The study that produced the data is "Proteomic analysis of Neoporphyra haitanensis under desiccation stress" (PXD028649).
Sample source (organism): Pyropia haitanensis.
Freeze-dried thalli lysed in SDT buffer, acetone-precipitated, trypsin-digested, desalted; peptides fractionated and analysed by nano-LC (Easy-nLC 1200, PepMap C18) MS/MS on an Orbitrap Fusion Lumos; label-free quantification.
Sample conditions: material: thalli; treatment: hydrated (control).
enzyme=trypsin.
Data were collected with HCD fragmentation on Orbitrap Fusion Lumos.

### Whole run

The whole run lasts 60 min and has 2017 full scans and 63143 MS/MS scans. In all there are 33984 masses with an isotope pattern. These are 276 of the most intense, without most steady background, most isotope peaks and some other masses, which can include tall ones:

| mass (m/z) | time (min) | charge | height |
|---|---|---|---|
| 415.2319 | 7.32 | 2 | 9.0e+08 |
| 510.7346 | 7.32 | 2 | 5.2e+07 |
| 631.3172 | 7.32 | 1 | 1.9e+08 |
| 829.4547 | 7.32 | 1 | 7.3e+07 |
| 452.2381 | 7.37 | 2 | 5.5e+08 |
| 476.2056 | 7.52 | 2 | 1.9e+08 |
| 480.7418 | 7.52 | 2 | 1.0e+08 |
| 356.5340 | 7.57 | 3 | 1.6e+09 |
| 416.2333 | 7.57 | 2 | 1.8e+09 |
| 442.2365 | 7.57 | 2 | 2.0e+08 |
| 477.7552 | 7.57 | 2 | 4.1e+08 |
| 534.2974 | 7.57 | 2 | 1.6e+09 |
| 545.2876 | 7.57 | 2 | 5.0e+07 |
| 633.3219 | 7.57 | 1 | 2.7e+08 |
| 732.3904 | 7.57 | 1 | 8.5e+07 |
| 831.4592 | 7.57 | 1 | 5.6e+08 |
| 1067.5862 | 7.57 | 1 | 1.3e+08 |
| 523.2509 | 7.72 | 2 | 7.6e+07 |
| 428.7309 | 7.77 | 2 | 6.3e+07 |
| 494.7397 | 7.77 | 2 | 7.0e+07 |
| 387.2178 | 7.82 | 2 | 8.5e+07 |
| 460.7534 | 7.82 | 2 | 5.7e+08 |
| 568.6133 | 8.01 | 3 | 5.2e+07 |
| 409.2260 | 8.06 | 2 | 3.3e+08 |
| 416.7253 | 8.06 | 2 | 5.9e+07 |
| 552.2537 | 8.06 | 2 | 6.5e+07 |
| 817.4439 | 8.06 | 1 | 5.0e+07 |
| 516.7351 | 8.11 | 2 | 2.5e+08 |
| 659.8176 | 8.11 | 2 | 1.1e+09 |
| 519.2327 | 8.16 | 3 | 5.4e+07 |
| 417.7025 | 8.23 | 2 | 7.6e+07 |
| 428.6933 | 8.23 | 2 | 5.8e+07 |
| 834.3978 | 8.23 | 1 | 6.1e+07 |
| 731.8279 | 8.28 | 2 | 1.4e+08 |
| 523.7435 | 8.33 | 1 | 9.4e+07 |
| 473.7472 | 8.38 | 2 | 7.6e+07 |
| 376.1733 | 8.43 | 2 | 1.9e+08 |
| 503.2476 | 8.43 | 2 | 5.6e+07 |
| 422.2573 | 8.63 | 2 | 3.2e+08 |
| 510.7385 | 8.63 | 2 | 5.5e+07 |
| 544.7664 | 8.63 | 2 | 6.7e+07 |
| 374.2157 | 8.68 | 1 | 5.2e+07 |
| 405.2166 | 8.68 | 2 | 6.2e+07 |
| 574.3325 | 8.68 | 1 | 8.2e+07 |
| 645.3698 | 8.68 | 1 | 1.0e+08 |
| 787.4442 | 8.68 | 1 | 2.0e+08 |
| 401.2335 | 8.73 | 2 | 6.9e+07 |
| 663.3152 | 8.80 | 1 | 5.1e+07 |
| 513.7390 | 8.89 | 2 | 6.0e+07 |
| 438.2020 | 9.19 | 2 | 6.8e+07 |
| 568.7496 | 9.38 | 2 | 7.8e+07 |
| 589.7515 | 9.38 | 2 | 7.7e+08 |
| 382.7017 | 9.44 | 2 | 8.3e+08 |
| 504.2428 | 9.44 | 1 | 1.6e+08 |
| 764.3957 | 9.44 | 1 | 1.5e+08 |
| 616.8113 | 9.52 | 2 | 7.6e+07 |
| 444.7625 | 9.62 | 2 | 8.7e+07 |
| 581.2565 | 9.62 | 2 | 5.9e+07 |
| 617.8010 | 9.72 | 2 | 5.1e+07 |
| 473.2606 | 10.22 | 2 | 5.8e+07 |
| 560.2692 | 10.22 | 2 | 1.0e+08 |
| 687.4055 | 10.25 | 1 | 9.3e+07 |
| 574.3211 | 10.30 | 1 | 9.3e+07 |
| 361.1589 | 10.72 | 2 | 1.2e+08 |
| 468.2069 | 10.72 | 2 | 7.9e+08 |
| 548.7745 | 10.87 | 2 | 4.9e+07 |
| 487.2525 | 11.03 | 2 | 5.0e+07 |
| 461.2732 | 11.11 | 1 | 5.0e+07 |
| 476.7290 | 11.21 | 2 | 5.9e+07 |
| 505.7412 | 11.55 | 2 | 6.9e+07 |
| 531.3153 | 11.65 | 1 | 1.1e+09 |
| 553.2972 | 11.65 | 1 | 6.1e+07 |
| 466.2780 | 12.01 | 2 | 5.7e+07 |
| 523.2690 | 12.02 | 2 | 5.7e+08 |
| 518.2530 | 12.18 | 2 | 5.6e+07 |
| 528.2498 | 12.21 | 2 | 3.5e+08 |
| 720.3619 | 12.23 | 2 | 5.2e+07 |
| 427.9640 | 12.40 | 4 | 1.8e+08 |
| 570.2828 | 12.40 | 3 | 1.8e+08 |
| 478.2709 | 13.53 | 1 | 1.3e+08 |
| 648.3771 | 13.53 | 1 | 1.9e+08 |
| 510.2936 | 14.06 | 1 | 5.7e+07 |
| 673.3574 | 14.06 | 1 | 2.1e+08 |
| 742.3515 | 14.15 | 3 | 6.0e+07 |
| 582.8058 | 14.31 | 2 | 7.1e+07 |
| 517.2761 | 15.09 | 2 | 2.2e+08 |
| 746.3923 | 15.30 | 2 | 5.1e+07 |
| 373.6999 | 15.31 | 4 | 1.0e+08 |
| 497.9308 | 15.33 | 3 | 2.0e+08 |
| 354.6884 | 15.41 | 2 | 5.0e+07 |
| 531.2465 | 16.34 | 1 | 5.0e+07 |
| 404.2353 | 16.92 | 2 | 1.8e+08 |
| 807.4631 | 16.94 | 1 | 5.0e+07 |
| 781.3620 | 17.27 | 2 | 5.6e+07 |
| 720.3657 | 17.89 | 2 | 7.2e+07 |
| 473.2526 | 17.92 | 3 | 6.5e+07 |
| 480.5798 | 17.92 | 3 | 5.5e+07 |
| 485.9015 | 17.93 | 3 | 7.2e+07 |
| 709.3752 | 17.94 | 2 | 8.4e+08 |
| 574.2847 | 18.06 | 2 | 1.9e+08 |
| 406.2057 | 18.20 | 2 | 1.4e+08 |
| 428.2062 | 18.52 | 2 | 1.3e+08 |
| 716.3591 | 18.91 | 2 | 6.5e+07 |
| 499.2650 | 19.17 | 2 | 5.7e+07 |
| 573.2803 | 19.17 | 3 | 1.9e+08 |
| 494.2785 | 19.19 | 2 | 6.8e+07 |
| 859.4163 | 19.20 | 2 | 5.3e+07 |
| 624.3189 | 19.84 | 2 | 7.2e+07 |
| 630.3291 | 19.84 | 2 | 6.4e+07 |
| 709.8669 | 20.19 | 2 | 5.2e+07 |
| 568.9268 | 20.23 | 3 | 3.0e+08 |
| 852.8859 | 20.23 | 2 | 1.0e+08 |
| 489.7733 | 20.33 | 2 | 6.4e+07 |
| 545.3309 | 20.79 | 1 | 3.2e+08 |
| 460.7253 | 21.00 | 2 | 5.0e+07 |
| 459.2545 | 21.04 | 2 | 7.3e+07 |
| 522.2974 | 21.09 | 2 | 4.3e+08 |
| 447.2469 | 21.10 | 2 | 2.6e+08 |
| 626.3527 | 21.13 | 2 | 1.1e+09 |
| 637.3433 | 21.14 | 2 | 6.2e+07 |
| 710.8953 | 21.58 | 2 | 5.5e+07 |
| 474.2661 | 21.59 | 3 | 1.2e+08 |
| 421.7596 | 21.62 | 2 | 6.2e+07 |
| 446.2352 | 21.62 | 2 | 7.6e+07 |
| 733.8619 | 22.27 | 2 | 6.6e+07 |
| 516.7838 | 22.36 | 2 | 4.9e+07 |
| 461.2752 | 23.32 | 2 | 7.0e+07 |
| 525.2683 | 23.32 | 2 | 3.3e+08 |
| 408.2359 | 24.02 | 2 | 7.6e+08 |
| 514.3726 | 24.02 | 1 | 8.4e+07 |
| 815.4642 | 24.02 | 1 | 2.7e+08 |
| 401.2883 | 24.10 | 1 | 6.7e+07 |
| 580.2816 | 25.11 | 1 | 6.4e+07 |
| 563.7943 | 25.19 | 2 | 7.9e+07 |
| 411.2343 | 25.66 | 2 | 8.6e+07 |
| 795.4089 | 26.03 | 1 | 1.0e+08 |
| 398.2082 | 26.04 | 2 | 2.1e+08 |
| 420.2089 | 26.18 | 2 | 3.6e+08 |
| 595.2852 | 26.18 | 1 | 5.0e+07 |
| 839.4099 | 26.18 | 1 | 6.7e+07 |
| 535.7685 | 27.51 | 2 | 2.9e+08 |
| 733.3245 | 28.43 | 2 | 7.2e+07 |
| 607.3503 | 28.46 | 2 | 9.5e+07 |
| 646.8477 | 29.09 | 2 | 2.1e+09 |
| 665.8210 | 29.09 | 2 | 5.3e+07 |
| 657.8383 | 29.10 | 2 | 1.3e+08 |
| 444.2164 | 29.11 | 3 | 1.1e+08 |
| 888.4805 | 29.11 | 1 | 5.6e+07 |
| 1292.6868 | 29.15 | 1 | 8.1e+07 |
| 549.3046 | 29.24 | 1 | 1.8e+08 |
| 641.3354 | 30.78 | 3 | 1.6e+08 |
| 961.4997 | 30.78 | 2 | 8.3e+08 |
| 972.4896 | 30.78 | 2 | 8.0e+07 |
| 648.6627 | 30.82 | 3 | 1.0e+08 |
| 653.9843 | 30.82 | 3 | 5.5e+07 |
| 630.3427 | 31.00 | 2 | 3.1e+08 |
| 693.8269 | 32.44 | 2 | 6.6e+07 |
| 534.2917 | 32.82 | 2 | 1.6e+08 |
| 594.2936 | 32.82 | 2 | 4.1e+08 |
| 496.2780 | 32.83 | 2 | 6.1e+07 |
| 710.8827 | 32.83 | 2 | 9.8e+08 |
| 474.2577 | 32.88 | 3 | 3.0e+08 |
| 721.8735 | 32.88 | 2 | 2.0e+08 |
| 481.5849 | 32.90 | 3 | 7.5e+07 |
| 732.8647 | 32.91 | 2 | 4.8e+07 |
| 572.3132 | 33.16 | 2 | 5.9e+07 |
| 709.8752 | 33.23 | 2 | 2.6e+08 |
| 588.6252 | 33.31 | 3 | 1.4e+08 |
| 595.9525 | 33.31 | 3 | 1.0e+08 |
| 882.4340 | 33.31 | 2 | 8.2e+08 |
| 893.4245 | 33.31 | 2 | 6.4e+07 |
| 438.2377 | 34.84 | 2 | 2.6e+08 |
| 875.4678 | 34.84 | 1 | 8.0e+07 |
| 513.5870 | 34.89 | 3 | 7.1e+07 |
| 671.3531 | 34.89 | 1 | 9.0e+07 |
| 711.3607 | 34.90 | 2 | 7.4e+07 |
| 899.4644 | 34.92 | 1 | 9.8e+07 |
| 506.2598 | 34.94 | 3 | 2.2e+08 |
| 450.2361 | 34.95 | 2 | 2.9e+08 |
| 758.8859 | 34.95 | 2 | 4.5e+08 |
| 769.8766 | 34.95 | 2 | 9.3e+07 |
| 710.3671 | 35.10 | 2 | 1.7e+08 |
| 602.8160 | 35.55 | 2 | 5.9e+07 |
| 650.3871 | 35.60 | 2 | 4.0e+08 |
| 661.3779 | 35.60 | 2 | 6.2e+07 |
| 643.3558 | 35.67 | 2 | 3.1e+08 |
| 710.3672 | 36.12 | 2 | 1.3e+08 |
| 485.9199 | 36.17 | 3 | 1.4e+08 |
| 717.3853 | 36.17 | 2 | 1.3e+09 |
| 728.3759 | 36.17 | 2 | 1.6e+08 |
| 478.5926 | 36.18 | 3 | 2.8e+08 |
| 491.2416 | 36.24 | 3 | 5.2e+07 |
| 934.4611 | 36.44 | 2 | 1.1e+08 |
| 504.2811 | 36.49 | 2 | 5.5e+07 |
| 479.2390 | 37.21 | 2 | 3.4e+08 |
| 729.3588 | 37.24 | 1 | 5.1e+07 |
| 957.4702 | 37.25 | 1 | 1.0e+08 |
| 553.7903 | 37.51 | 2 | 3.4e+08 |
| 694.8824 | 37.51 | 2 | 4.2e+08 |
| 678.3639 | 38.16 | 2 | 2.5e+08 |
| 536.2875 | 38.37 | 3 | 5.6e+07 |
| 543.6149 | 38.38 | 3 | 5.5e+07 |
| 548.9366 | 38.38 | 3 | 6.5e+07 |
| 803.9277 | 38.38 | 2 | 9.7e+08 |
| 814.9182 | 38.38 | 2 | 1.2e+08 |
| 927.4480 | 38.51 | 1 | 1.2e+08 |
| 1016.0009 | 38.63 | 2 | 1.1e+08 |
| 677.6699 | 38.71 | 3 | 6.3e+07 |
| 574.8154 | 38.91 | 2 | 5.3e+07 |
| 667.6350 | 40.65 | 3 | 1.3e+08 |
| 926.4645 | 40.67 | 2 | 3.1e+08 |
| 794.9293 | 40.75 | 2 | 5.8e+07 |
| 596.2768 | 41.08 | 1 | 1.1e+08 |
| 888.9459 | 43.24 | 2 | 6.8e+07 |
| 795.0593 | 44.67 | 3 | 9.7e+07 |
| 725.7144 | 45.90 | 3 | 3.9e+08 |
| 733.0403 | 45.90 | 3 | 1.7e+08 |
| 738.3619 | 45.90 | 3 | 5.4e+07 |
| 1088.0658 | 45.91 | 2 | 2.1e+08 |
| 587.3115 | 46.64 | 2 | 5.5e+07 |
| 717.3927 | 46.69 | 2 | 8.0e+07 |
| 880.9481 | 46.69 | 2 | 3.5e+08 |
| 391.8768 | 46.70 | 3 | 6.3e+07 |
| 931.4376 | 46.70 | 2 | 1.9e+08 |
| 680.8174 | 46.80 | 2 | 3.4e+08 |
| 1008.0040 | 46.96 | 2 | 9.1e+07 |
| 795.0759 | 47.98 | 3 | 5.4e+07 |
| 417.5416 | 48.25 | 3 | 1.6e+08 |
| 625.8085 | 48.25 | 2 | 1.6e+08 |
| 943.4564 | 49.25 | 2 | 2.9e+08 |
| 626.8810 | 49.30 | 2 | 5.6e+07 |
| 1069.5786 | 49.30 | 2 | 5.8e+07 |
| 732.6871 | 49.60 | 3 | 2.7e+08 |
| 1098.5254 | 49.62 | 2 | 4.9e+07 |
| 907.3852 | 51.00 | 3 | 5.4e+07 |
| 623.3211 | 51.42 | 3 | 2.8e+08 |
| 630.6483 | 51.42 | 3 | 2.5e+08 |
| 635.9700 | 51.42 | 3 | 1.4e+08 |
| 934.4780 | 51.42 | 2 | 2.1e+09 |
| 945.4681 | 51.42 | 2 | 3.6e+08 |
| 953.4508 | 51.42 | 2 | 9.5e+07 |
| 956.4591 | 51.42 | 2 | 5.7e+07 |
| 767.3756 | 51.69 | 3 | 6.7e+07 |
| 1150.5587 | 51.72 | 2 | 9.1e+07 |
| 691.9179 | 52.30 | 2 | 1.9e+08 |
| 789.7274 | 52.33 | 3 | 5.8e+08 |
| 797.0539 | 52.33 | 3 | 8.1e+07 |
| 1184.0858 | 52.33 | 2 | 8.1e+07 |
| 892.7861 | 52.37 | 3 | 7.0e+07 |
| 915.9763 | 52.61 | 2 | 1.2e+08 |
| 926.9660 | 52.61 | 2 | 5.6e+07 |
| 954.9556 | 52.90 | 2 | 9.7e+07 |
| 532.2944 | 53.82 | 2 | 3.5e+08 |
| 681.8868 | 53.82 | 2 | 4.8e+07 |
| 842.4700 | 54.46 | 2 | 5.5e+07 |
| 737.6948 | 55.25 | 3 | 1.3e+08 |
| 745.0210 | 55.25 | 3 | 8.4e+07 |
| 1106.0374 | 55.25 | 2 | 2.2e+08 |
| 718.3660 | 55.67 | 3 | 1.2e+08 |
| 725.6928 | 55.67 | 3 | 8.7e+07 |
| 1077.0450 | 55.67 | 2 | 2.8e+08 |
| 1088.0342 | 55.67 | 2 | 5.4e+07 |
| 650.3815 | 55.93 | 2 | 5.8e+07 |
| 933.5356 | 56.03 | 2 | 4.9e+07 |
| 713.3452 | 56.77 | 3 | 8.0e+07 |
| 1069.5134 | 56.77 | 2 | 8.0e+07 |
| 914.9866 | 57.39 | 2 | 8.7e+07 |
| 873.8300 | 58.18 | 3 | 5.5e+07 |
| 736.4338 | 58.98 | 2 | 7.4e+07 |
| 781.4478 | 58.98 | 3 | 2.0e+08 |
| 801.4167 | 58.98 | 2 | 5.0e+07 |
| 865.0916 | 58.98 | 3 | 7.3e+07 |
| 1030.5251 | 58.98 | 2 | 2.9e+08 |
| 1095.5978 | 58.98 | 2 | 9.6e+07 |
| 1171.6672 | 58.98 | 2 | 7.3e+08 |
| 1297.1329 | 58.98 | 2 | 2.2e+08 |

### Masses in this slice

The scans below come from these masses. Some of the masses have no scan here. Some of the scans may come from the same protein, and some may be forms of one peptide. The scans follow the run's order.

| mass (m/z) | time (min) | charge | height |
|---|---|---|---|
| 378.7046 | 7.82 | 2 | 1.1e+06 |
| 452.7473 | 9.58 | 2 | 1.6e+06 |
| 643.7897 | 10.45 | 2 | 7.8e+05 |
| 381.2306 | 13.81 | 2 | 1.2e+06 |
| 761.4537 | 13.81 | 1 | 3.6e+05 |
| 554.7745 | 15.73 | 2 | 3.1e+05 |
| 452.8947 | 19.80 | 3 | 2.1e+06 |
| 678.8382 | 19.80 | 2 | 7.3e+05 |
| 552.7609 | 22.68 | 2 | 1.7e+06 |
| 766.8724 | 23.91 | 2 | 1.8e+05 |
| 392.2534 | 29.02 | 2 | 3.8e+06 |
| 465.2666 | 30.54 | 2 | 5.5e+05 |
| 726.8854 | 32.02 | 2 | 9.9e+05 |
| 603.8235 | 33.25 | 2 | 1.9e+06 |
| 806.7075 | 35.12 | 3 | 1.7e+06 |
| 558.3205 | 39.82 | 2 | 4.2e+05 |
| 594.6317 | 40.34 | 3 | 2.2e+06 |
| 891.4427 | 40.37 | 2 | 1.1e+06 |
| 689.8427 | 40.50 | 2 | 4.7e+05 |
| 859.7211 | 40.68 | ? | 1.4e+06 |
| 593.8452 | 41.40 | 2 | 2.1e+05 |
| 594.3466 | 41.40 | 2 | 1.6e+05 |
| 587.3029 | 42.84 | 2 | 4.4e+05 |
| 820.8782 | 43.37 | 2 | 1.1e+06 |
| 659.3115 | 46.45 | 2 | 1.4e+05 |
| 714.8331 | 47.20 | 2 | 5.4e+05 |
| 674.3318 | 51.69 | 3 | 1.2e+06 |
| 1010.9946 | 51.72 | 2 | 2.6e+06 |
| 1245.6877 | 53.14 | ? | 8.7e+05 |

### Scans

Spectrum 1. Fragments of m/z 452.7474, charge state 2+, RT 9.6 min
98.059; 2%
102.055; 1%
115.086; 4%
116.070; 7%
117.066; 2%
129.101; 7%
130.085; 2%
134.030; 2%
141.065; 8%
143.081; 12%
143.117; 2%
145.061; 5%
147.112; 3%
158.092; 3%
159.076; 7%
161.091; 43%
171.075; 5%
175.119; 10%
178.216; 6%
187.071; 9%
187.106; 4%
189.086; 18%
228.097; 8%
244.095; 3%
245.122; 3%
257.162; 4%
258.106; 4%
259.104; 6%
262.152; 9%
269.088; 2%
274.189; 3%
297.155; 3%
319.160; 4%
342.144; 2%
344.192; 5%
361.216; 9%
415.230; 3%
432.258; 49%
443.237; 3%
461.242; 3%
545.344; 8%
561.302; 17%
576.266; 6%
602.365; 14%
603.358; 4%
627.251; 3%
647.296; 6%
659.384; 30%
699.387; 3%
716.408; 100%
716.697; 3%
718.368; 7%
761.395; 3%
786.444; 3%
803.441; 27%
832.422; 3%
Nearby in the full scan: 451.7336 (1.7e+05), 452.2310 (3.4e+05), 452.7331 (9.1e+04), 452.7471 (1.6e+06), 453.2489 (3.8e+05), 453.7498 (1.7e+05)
Peak labels: 175.12 y1 +R; 262.15 y2 +S; 361.22 y3 +V; 432.26 y4 +A; 545.34 y5 +I; 602.37 y6 +G; 659.38 y7 +G; 716.41 y8 +G; 803.44 y9 +S; 189.09 b2 +TS; 158.09 y1-NH3; 245.12 y2-NH3; 344.19 y3-NH3; 415.23 y4-NH3; 699.39 y8-NH3; 171.08 b2-H2O; 228.10 b3-H2O; 342.14 b5-H2O; 161.09 a2; 117.07 int. SG-CO; 145.06 int. SG; 259.10 int. SGGG
Peptide: TSGGGIAVSR - near certain, 99%
From: Uncharacterized protein (I4F81_004380, A0ACC3BVQ4, Pyropia yezoensis)

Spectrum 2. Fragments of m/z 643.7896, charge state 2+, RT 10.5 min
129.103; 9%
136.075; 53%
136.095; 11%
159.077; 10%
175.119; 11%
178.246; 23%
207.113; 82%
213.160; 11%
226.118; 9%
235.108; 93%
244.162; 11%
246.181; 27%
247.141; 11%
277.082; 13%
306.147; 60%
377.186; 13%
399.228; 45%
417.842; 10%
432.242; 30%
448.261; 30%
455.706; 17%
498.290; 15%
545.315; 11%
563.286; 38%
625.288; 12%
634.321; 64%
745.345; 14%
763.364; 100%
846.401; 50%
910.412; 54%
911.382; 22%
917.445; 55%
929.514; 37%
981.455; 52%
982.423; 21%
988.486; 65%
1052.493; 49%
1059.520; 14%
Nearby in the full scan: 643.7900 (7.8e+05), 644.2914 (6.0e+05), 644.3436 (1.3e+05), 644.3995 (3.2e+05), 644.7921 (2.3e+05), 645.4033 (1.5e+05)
Peak labels: 175.12 y1 +R; 448.26 y4 +SVS; 563.29 y5 +D; 634.32 y6 +A; 763.36 y7 +E; 910.41 y8 +M(ox); 455.71 y8(2+); 981.46 y9 +A; 1052.49 y10 +A; 235.11 b2 +YA; 306.15 b3 +A; 377.19 b4 +A; 745.35 y7-H2O; 846.40 y8-CH4SO; 917.45 y9-CH4SO; 1059.52 y11-CH4SO; 207.11 a2; 136.08 Imm-Y
Peptide: YAAAM(ox)EADSVSR - near certain, 99%
From: Uncharacterized protein (I4F81_004754, A0ACC3BWU8, Pyropia yezoensis)

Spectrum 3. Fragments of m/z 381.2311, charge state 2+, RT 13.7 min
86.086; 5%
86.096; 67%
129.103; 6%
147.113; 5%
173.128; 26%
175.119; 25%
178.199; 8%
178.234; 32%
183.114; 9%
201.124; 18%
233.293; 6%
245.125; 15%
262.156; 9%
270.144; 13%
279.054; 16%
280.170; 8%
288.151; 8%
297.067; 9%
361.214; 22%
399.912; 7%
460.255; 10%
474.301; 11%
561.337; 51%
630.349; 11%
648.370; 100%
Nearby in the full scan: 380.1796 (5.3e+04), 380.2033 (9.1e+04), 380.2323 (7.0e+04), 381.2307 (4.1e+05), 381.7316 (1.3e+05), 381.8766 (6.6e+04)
Peak labels: 175.12 y1 +R; 262.16 y2 +S; 361.21 y3 +V; 474.30 y4 +L; 561.34 y5 +S; 648.37 y6 +S; 201.12 b2 +IS; 288.15 b3 +S; 245.13 y2-NH3; 630.35 y6-H2O; 183.11 b2-H2O; 270.14 b3-H2O; 173.13 a2; 86.10 Imm-L/I
Peptide: ISSLVSR - near certain, 99%
From: Uncharacterized protein (I4F81_003392, A0ACC3BS32, Pyropia yezoensis)

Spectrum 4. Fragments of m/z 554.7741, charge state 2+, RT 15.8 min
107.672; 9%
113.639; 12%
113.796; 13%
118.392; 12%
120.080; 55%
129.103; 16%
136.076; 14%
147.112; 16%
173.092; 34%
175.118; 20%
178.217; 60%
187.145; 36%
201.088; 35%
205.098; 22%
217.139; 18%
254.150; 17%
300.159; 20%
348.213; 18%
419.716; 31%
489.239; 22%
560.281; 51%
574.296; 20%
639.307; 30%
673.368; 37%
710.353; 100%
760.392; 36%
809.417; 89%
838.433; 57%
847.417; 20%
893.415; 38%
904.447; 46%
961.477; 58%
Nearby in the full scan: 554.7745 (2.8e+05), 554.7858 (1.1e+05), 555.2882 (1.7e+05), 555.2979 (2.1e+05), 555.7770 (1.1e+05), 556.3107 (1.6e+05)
Peak labels: 175.12 y1 +R; 489.24 y4 +NAE; 560.28 y5 +A; 673.37 y6 +L; 760.39 y7 +S; 847.42 y8 +S; 904.45 y9 +G; 961.48 y10 +G; 205.10 b2 +FG; 120.08 Imm-F
Peptide: FGGSSLANAER - near certain, 99%
From: Uncharacterized protein (I4F81_001502, A0ACC3BMT7, Pyropia yezoensis)

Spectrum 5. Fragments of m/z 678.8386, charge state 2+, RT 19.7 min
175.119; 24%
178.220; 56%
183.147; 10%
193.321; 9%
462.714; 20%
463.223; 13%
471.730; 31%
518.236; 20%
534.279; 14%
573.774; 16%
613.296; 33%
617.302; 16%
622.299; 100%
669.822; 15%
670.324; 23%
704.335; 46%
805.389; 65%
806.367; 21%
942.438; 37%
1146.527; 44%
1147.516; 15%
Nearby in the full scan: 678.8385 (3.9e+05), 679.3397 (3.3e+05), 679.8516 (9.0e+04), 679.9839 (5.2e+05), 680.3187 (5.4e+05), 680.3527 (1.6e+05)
Peak labels: 175.12 y1 +R; 518.24 y6; 617.30 y7 +V; 704.34 y8 +S; 805.39 y9 +T; 942.44 y10 +H; 471.73 y10(2+); 1146.53 y12 +GF; 573.77 y12(2+); 622.30 y13(2+) +P; 462.71 y10-H2O(2+); 613.30 y13-H2O(2+); 534.28 b5-H2O; 183.15 a2; 669.82 prec-H2O(2+); 670.32 prec-NH3(2+)
Peptide: LPGFHTSVGGGGDR - near certain, 99%
From: MDAR (A0A0A7TUT8, Pyropia haitanensis)

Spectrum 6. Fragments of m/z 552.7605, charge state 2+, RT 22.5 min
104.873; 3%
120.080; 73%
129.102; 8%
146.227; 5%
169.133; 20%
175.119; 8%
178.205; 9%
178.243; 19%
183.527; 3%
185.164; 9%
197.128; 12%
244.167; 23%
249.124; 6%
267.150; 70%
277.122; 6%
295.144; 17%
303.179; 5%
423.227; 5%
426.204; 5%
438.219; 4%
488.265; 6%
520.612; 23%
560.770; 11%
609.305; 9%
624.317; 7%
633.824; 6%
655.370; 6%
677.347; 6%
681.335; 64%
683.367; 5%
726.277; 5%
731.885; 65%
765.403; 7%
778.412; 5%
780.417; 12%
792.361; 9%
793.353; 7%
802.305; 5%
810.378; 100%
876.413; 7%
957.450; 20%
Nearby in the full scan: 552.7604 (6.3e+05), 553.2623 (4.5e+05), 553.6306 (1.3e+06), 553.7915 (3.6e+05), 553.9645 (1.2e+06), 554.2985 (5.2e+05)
Peak labels: 175.12 y1 +R; 624.32 y5; 681.34 y6 +G; 810.38 y7 +E; 957.45 y8 +F; 295.14 b2 +FF; 792.36 y7-H2O; 793.35 y7-NH3; 267.15 a2; 249.12 int. FE-CO; 277.12 int. FE; 120.08 Imm-F
Peptide: FFEGASQYR - near certain, 99%
From: Uncharacterized protein (I4F81_004754, A0ACC3BWU8, Pyropia yezoensis)

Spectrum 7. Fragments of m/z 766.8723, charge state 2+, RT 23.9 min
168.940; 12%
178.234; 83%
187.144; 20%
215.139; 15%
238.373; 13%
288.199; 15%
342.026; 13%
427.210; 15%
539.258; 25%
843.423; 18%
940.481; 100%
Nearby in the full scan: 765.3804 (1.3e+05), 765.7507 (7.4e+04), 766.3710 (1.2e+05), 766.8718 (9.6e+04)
Peak labels: 288.20 y2 +LR; 843.42 y7; 940.48 y8 +P; 215.14 b2 +TI; 187.14 a2
Peptide: TIETM(ox)PPEEAELR via the M+1 peak - very likely, 90%
From: Uncharacterized protein (I4F81_004869, A0ACC3BX32, Pyropia yezoensis)

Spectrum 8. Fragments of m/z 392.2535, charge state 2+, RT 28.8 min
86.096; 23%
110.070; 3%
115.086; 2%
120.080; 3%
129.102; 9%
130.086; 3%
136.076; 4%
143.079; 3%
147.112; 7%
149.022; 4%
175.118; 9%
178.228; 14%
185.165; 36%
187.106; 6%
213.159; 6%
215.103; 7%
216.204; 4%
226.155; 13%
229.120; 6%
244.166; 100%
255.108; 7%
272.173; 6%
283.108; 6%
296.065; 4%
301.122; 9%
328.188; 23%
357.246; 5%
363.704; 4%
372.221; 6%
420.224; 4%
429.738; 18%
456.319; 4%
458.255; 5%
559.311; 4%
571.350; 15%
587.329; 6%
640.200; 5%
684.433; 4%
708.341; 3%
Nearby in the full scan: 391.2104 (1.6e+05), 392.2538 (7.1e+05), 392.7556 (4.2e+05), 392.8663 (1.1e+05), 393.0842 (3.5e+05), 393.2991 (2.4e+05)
Peak labels: 147.11 y1 +K; 244.17 y2 +P; 357.25 y3 +I; 456.32 y4 +V; 571.35 y5 +D; 684.43 y6 +L; 213.16 b2 +VL; 328.19 b3 +D; 129.10 y1-H2O; 130.09 y1-NH3; 226.16 y2-H2O; 185.17 a2; 187.11 int. DV-CO; 215.10 int. DV; 229.12 int. LD; 86.10 Imm-L/I
Peptide: VLDVIPK - near certain, 99%
From: Uncharacterized protein (I4F81_003392, A0ACC3BS32, Pyropia yezoensis)

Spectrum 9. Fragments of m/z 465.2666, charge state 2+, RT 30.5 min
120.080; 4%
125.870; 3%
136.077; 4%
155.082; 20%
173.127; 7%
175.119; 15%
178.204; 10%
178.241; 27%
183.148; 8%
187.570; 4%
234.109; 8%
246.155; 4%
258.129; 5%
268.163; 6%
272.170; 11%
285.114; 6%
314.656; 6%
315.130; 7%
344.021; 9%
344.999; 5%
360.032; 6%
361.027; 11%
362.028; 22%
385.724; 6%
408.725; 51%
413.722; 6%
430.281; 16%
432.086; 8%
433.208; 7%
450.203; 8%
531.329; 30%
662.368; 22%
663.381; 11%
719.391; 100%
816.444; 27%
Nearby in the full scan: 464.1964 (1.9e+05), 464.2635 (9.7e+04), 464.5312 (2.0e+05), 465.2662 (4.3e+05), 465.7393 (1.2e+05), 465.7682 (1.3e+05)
Peak labels: 175.12 y1 +R; 246.16 y2 +A; 430.28 y4 +AL; 531.33 y5 +T; 662.37 y6 +M; 719.39 y7 +G; 816.44 y8 +P; 408.73 y8(2+); 268.16 b3 +LPG; 183.15 a2; 155.08 int. PG
Peptide: LPGMTALAR - near certain, 99%
From: Uncharacterized protein (I4F81_004869, A0ACC3BX32, Pyropia yezoensis)

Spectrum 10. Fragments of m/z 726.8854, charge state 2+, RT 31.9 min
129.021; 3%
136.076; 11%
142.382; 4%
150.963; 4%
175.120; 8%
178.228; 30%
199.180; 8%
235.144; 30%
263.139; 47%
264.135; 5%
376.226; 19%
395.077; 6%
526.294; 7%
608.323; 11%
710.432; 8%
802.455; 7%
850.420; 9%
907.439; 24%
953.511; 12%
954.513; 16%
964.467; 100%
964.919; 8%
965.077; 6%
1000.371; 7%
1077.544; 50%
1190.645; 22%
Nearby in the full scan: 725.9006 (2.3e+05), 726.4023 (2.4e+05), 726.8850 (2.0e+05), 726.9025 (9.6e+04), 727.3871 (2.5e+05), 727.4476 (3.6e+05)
Peak labels: 175.12 y1 +R; 608.32 y6; 850.42 y9 +GNA; 907.44 y10 +G; 964.47 y11 +G; 1077.54 y12 +L; 1190.65 y13 +I; 263.14 b2 +YV; 376.23 b3 +I; 235.14 a2; 136.08 Imm-Y
Peptide: YVILGGGNAAGYAAR - near certain, 99%
From: MDAR (A0A0A7TUT8, Pyropia haitanensis)

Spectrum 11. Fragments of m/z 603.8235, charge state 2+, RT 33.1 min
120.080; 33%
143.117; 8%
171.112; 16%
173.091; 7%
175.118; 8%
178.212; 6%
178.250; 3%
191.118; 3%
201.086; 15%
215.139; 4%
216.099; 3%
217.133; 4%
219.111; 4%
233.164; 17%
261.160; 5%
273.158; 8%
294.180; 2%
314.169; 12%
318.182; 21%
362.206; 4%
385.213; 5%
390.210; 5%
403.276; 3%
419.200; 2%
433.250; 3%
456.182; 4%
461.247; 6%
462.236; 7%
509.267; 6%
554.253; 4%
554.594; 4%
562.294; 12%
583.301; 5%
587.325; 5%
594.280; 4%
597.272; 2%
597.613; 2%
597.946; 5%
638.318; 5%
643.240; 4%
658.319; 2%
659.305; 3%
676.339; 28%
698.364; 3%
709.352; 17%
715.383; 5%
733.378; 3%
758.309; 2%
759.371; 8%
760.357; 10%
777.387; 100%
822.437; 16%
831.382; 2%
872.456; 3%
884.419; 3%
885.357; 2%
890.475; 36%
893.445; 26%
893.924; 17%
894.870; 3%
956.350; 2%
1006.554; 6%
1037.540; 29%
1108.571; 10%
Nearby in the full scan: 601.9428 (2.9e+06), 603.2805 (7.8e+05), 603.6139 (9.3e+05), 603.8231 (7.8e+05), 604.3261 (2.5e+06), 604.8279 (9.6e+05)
Peak labels: 294.18 y2 +FK; 509.27 y4 +SQ; 638.32 y5 +E; 709.35 y6 +A; 822.44 y7 +I; 1006.55 y9 +LA; 201.09 b2 +AE; 314.17 b3 +L; 385.21 b4 +A; 698.36 b7 +IAE; 173.09 a2; 120.08 Imm-F
Peptide: AELAIAESQFK - near certain, 99%
From: Uncharacterized protein (I4F81_004754, A0ACC3BWU8, Pyropia yezoensis)

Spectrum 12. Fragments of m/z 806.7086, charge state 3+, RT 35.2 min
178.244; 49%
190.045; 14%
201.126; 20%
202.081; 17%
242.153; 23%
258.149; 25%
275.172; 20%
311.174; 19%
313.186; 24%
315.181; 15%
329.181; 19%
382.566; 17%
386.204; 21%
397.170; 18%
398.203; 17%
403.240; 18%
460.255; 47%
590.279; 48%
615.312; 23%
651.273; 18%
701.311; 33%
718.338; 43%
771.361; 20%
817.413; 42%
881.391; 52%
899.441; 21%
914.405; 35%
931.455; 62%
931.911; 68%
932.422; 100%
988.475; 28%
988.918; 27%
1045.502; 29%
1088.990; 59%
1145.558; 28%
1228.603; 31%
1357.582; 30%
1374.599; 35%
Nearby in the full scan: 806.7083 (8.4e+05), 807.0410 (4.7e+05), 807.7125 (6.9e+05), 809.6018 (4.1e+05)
Peak labels: 275.17 y2 +QK; 590.28 y5 +GEE; 718.34 y6 +Q; 881.39 y16(2+); 931.91 y17(2+) +T; 1088.99 y20(2+) +SNL; 242.15 b3 +AGI; 329.18 b4 +S; 1374.60 b14; 258.15 y2-NH3; 386.20 y3-H2O; 701.31 y6-NH3; 311.17 b4-H2O; 1357.58 b14-NH3
Peptide: AGISNLTGYEDSGSVNIQGEEQK, carrying a sodium ion in place of a proton (+21.982 Da) at an undetermined site - toss-up, 40% or another sequence or form - toss-up, 60%
From: Uncharacterized protein (I4F81_003392, A0ACC3BS32, Pyropia yezoensis), if the peptide is right

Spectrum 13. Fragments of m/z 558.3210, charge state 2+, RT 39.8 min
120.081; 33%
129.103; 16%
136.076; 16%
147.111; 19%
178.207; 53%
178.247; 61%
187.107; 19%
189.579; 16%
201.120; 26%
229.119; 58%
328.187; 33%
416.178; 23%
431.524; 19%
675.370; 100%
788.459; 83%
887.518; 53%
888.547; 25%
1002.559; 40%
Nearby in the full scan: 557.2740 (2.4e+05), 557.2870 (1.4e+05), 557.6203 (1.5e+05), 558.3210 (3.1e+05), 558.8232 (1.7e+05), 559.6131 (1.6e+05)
Peak labels: 147.11 y1 +K; 675.37 y6; 788.46 y7 +L; 887.52 y8 +V; 1002.56 y9 +D; 229.12 b2 +LD; 328.19 b3 +V; 129.10 y1-H2O; 201.12 a2; 416.18 int. SNDV
Peptide: LDVLSNDVLK - near certain, 99%
From: Uncharacterized protein (I4F81_003392, A0ACC3BS32, Pyropia yezoensis)

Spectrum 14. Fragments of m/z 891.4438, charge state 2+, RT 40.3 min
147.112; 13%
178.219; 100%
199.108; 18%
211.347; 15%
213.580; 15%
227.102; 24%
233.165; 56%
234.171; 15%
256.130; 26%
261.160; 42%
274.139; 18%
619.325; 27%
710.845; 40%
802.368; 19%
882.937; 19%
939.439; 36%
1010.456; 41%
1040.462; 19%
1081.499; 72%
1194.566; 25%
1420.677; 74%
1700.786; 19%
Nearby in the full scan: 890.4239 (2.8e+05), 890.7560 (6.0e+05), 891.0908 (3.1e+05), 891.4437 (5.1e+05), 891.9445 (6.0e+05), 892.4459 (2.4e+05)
Peak labels: 147.11 y1 +K; 802.37 y6; 939.44 y7 +H; 1010.46 y8 +A; 1081.50 y9 +A; 1194.57 y10 +I; 1420.68 y12 +PE; 710.85 y12(2+); 261.16 b2 +LF; 233.17 a2; 882.94 prec-NH3(2+); 199.11 int. TP; 227.10 int. PE; 619.33 int. PEIAAH
Peptide: LFTPEIAAHYEEAYK - near certain, 99%
From: MDAR (A0A0A7TUT8, Pyropia haitanensis)

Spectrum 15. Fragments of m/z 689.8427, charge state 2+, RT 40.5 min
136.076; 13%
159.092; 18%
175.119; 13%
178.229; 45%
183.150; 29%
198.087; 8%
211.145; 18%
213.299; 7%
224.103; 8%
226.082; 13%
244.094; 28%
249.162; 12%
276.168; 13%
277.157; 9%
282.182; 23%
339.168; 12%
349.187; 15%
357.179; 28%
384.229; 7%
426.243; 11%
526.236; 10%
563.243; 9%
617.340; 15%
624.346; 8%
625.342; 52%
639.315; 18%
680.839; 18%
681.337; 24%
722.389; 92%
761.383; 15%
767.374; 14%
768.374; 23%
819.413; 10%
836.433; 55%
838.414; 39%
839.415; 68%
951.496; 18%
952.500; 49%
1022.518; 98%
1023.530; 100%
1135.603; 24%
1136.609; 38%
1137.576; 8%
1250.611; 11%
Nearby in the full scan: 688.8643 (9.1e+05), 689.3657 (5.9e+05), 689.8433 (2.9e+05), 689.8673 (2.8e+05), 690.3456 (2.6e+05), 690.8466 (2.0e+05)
Peak labels: 175.12 y1 +R; 349.19 y3 +SS; 625.34 y5 +YI; 722.39 y6 +P; 836.43 y7 +N; 1022.52 y8 +W; 1135.60 y9 +I; 1250.61 y10 +D; 244.09 b2 +QD; 357.18 b3 +I; 819.41 y7-NH3; 226.08 b2-H2O; 339.17 b3-H2O; 526.24 b4-NH3; 680.84 prec-H2O(2+); 681.34 prec-NH3(2+); 249.16 int. YI-CO; 277.16 int. YI; 136.08 Imm-Y; 159.09 Imm-W; 1023.53 y8 iso1
Peptide: QDIWNPYISSR - near certain, 99%
From: Uncharacterized protein (I4F81_004869, A0ACC3BX32, Pyropia yezoensis)

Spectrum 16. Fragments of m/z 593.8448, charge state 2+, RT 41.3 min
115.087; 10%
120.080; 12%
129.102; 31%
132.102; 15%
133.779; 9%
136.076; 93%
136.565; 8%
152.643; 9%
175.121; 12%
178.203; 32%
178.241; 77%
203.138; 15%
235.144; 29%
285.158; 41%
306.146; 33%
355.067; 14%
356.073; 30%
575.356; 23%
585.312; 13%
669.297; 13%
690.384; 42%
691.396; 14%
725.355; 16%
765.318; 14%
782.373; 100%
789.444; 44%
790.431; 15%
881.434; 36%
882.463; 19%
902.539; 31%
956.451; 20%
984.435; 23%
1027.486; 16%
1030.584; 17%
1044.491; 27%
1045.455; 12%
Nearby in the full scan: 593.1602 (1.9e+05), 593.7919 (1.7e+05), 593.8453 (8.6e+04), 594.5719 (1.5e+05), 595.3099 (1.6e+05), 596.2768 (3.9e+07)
Peak labels: 175.12 y1 +R; 575.36 y5; 690.38 y6 +D; 789.44 y7 +V; 902.54 y8 +L; 285.16 b3 +GVQ; 129.10 a2
Peptide: GVQLVDIVSTR - near certain, 98%
From: Uncharacterized protein (I4F81_001502, A0ACC3BMT7, Pyropia yezoensis)

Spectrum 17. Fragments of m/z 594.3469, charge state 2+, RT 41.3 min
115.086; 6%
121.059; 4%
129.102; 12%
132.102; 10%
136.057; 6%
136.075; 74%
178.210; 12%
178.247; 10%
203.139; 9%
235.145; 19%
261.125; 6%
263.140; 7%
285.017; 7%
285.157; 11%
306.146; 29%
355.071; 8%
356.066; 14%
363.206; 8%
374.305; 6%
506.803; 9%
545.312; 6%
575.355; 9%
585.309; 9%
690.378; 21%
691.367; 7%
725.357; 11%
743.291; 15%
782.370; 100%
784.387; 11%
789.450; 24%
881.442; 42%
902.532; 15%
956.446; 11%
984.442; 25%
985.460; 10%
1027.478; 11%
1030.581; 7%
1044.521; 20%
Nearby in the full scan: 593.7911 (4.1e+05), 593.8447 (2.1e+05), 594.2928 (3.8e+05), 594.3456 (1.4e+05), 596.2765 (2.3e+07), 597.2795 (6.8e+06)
Peak labels: 575.36 y5; 690.38 y6 +D; 789.45 y7 +V; 902.53 y8 +L; 1030.58 y9 +Q; 285.16 b3 +GVQ; 129.10 a2
Peptide: GVQLVDIVSTR via the M+1 peak - near certain, 99%
From: Uncharacterized protein (I4F81_001502, A0ACC3BMT7, Pyropia yezoensis)

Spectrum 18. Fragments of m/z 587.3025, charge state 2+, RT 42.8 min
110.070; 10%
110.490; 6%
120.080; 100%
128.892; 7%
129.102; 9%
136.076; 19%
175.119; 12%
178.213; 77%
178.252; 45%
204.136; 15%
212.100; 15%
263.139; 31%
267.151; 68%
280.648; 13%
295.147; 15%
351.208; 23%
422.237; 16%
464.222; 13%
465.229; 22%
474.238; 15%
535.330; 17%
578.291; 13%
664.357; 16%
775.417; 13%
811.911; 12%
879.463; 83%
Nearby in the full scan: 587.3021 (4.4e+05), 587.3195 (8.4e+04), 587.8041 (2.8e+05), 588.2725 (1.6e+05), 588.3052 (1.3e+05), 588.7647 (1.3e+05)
Peak labels: 204.14 y2 +GK; 351.21 y3 +F; 422.24 y4 +A; 535.33 y5 +L; 664.36 y6 +E; 879.46 y8 +SQ; 295.15 b2 +FF; 129.10 y1-H2O; 775.42 y7-NH3; 267.15 a2; 578.29 prec-H2O(2+); 120.08 Imm-F
Peptide: FFSQELAFGK - near certain, 99%
From: Uncharacterized protein (I4F81_005530, A0ACC3BYG9, Pyropia yezoensis)

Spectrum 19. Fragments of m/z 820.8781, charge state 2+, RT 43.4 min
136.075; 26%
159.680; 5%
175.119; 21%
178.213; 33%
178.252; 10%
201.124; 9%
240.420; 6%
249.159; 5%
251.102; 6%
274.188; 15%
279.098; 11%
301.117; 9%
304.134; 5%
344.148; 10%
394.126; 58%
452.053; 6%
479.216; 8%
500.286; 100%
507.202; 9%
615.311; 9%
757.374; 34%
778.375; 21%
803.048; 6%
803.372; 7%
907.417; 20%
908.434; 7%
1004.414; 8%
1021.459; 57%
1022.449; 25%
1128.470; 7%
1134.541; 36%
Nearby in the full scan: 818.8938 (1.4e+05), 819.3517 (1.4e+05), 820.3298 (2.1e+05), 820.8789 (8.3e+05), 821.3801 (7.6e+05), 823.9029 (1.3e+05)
Peak labels: 175.12 y1 +R; 274.19 y2 +V; 500.29 y4 +PE; 615.31 y5 +D; 778.38 y6 +Y; 907.42 y7 +E; 1021.46 y8 +N; 1134.54 y9 +L; 279.10 b2 +YD; 394.13 b3 +D; 507.20 b4 +L; 251.10 a2; 479.22 a4; 344.15 int. DDL; 136.08 Imm-Y
Peptide: YDDLLNEYDPEVR - near certain, 99%
From: Uncharacterized protein (I4F81_004869, A0ACC3BX32, Pyropia yezoensis)

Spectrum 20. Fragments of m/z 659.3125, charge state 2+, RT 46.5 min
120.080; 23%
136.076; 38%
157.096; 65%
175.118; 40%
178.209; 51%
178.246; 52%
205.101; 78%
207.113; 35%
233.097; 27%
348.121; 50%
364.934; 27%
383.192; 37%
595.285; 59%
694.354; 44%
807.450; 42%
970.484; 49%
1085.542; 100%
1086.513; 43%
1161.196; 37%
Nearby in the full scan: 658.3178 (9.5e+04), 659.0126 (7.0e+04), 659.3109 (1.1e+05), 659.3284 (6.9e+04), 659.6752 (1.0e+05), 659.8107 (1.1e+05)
Peak labels: 175.12 y1 +R; 595.29 y5; 694.35 y6 +V; 807.45 y7 +L; 970.48 y8 +Y; 1085.54 y9 +D; 233.10 b2 +TM; 348.12 b3 +D; 205.10 a2; 120.08 Imm-F; 136.08 Imm-Y
Peptide: TMDYLVSFGER - near certain, 99%
From: Uncharacterized protein (I4F81_001502, A0ACC3BMT7, Pyropia yezoensis)

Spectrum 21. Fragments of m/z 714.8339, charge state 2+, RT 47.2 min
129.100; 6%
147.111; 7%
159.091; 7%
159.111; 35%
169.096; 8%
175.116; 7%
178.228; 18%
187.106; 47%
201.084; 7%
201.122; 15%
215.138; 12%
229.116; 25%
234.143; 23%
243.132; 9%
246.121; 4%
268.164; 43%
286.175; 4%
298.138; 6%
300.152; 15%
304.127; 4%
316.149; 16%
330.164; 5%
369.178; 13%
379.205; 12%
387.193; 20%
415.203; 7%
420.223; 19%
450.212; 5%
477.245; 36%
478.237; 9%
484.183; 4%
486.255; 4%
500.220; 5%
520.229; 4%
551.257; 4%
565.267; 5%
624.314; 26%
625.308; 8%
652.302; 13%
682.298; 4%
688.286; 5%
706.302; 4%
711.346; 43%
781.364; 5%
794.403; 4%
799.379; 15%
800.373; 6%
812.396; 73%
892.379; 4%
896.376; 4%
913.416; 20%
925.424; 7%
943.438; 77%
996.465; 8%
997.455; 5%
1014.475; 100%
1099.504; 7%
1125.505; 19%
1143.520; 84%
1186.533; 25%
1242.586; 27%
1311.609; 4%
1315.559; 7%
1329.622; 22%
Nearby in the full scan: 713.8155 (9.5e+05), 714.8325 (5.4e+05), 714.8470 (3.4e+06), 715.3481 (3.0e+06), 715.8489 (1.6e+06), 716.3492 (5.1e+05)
Peak labels: 175.12 y1 +R; 379.21 y3 +GF; 565.27 y5 +AD; 652.30 y6 +S; 799.38 y7 +F; 913.42 y8 +N; 1099.50 y9 +W; 1186.53 y10 +S; 1315.56 y11 +E; 243.13 b2 +IE; 330.16 b3 +S; 781.36 y7-H2O; 896.38 y8-NH3; 215.14 a2; 159.09 Imm-W
Peptide: IESWNFSADGFR - very likely, 90%
From: Uncharacterized protein (I4F81_005530, A0ACC3BYG9, Pyropia yezoensis)

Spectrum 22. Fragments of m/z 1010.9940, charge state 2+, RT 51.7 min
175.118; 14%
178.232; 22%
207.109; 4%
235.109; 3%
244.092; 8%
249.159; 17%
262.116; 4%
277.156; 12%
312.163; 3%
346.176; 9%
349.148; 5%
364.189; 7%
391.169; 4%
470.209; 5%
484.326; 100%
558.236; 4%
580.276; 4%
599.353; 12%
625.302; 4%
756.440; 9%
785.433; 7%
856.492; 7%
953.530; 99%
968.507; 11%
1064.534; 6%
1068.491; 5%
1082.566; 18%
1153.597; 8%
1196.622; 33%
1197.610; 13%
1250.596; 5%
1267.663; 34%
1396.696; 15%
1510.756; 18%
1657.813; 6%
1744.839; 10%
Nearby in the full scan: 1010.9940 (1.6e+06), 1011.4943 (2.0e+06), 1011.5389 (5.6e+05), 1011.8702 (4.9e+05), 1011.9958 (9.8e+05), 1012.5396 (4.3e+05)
Peak labels: 175.12 y1 +R; 484.33 y4 +PVL; 599.35 y5 +D; 785.43 y6 +W; 953.53 y8 +PA; 1082.57 y9 +E; 1196.62 y10 +N; 1267.66 y11 +A; 1396.70 y12 +E; 1510.76 y13 +N; 1657.81 y14 +F; 1744.84 y15 +S; 277.16 b2 +IY; 364.19 b3 +S; 625.30 b5 +FN; 346.18 b3-H2O; 249.16 a2; 235.11 int. SF; 470.21 int. PAWD
Peptide: IYSFNEANEPAWDPVLR - near certain, 99%
From: Uncharacterized protein (I4F81_003392, A0ACC3BS32, Pyropia yezoensis)

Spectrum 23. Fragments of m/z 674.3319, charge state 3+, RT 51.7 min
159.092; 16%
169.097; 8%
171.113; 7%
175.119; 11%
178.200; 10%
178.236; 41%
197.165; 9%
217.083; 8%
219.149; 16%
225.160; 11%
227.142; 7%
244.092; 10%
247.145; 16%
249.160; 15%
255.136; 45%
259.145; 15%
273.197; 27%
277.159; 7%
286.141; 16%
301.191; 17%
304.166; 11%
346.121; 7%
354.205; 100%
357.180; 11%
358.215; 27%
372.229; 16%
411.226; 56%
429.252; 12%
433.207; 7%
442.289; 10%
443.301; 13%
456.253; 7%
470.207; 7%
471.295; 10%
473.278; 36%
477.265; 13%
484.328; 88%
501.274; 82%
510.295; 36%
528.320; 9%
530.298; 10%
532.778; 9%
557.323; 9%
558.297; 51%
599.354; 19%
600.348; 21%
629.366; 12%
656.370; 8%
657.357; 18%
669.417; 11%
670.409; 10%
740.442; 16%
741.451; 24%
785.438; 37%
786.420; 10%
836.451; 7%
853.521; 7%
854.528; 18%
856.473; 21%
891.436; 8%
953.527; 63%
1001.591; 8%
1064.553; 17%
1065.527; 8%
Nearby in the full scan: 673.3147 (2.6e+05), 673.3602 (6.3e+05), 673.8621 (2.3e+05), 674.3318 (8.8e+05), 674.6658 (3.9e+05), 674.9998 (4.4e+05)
The same neutral mass as scan 22, in a different charge state and at about the same time. Recurring here: that scan's b2, y1, y4, y5, y6 and y8.
Peak labels: 175.12 y1 +R; 484.33 y4 +PVL; 599.35 y5 +D; 785.44 y6 +W; 856.47 y7 +A; 953.53 y8 +P; 477.27 y8(2+); 277.16 b2 +IY; 1064.55 y9-H2O; 1065.53 y9-NH3; 532.78 y9-H2O(2+); 259.15 b2-H2O; 249.16 a2; 470.21 int. PAWD; 159.09 Imm-W
Peptide: IYSFNEANEPAWDPVLR - very likely, 90%
From: Uncharacterized protein (I4F81_003392, A0ACC3BS32, Pyropia yezoensis)

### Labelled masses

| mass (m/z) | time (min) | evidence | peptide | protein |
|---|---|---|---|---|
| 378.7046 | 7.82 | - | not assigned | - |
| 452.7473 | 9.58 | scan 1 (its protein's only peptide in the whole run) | TSGGGIAVSR | Uncharacterized protein (A0ACC3BVQ4) (rests on one peptide) |
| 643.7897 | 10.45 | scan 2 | YAAAM(ox)EADSVSR | Uncharacterized protein (A0ACC3BWU8) |
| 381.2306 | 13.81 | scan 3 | ISSLVSR | Uncharacterized protein (A0ACC3BS32) |
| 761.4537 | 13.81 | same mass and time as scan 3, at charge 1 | ISSLVSR | Uncharacterized protein (A0ACC3BS32) |
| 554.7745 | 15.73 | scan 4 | FGGSSLANAER | Uncharacterized protein (A0ACC3BMT7) |
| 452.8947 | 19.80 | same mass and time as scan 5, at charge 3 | LPGFHTSVGGGGDR | MDAR (A0A0A7TUT8) |
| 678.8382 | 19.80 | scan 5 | LPGFHTSVGGGGDR | MDAR (A0A0A7TUT8) |
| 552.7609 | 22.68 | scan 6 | FFEGASQYR | Uncharacterized protein (A0ACC3BWU8) |
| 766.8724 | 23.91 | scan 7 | TIETM(ox)PPEEAELR via the M+1 peak | Uncharacterized protein (A0ACC3BX32) |
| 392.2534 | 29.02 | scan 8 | VLDVIPK | Uncharacterized protein (A0ACC3BS32) |
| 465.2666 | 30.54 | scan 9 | LPGMTALAR | Uncharacterized protein (A0ACC3BX32) |
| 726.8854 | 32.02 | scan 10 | YVILGGGNAAGYAAR | MDAR (A0A0A7TUT8) |
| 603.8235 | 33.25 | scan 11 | AELAIAESQFK | Uncharacterized protein (A0ACC3BWU8) |
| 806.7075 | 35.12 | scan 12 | AGISNLTGYEDSGSVNIQGEEQK plus a sodium ion in place of a proton (+21.982 Da), site not determined (only a guess) | Uncharacterized protein (A0ACC3BS32), if the peptide is right |
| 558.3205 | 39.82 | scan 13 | LDVLSNDVLK | Uncharacterized protein (A0ACC3BS32) |
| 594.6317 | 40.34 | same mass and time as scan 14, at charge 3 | LFTPEIAAHYEEAYK | MDAR (A0A0A7TUT8) |
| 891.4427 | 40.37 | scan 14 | LFTPEIAAHYEEAYK | MDAR (A0A0A7TUT8) |
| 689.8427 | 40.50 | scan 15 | QDIWNPYISSR | Uncharacterized protein (A0ACC3BX32) |
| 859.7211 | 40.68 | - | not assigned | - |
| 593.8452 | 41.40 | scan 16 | GVQLVDIVSTR | Uncharacterized protein (A0ACC3BMT7) |
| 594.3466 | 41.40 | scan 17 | GVQLVDIVSTR via the M+1 peak | Uncharacterized protein (A0ACC3BMT7) |
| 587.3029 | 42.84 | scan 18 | FFSQELAFGK | Uncharacterized protein (A0ACC3BYG9) |
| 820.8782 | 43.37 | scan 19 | YDDLLNEYDPEVR | Uncharacterized protein (A0ACC3BX32) |
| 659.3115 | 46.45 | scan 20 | TMDYLVSFGER | Uncharacterized protein (A0ACC3BMT7) |
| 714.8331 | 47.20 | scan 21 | IESWNFSADGFR | Uncharacterized protein (A0ACC3BYG9) |
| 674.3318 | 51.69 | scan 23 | IYSFNEANEPAWDPVLR | Uncharacterized protein (A0ACC3BS32) |
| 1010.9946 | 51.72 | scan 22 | IYSFNEANEPAWDPVLR | Uncharacterized protein (A0ACC3BS32) |
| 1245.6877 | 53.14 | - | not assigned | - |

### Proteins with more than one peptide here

- Scans 2, 6 and 11: 3 peptides of Uncharacterized protein (I4F81_004754, A0ACC3BWU8, Pyropia yezoensis). These scans cover residues 331-341, 364-372 and 606-617 of its 723 residues.
- Scans 3, 8, 13, 22 and 23: 4 peptides of Uncharacterized protein (I4F81_003392, A0ACC3BS32, Pyropia yezoensis). These scans cover residues 80-86, 111-120, 261-277 and 356-362 of its 389 residues. Scan 12 may belong here too.
- Scans 4, 16, 17 and 20: 3 peptides of Uncharacterized protein (I4F81_001502, A0ACC3BMT7, Pyropia yezoensis). These scans cover residues 118-128, 222-232 and 423-433 of its 563 residues.
- Scans 5, 10 and 14: 3 peptides of MDAR (A0A0A7TUT8, Pyropia haitanensis). These scans cover residues 58-72, 114-127 and 252-266 of its 359 residues.
- Scans 7, 9, 15 and 19: 4 peptides of Uncharacterized protein (I4F81_004869, A0ACC3BX32, Pyropia yezoensis). These scans cover residues 15-23, 44-56, 58-70 and 95-105 of its 119 residues.
- Scans 18 and 21: 2 peptides of Uncharacterized protein (I4F81_005530, A0ACC3BYG9, Pyropia yezoensis). These scans cover residues 131-142 and 232-241 of its 357 residues.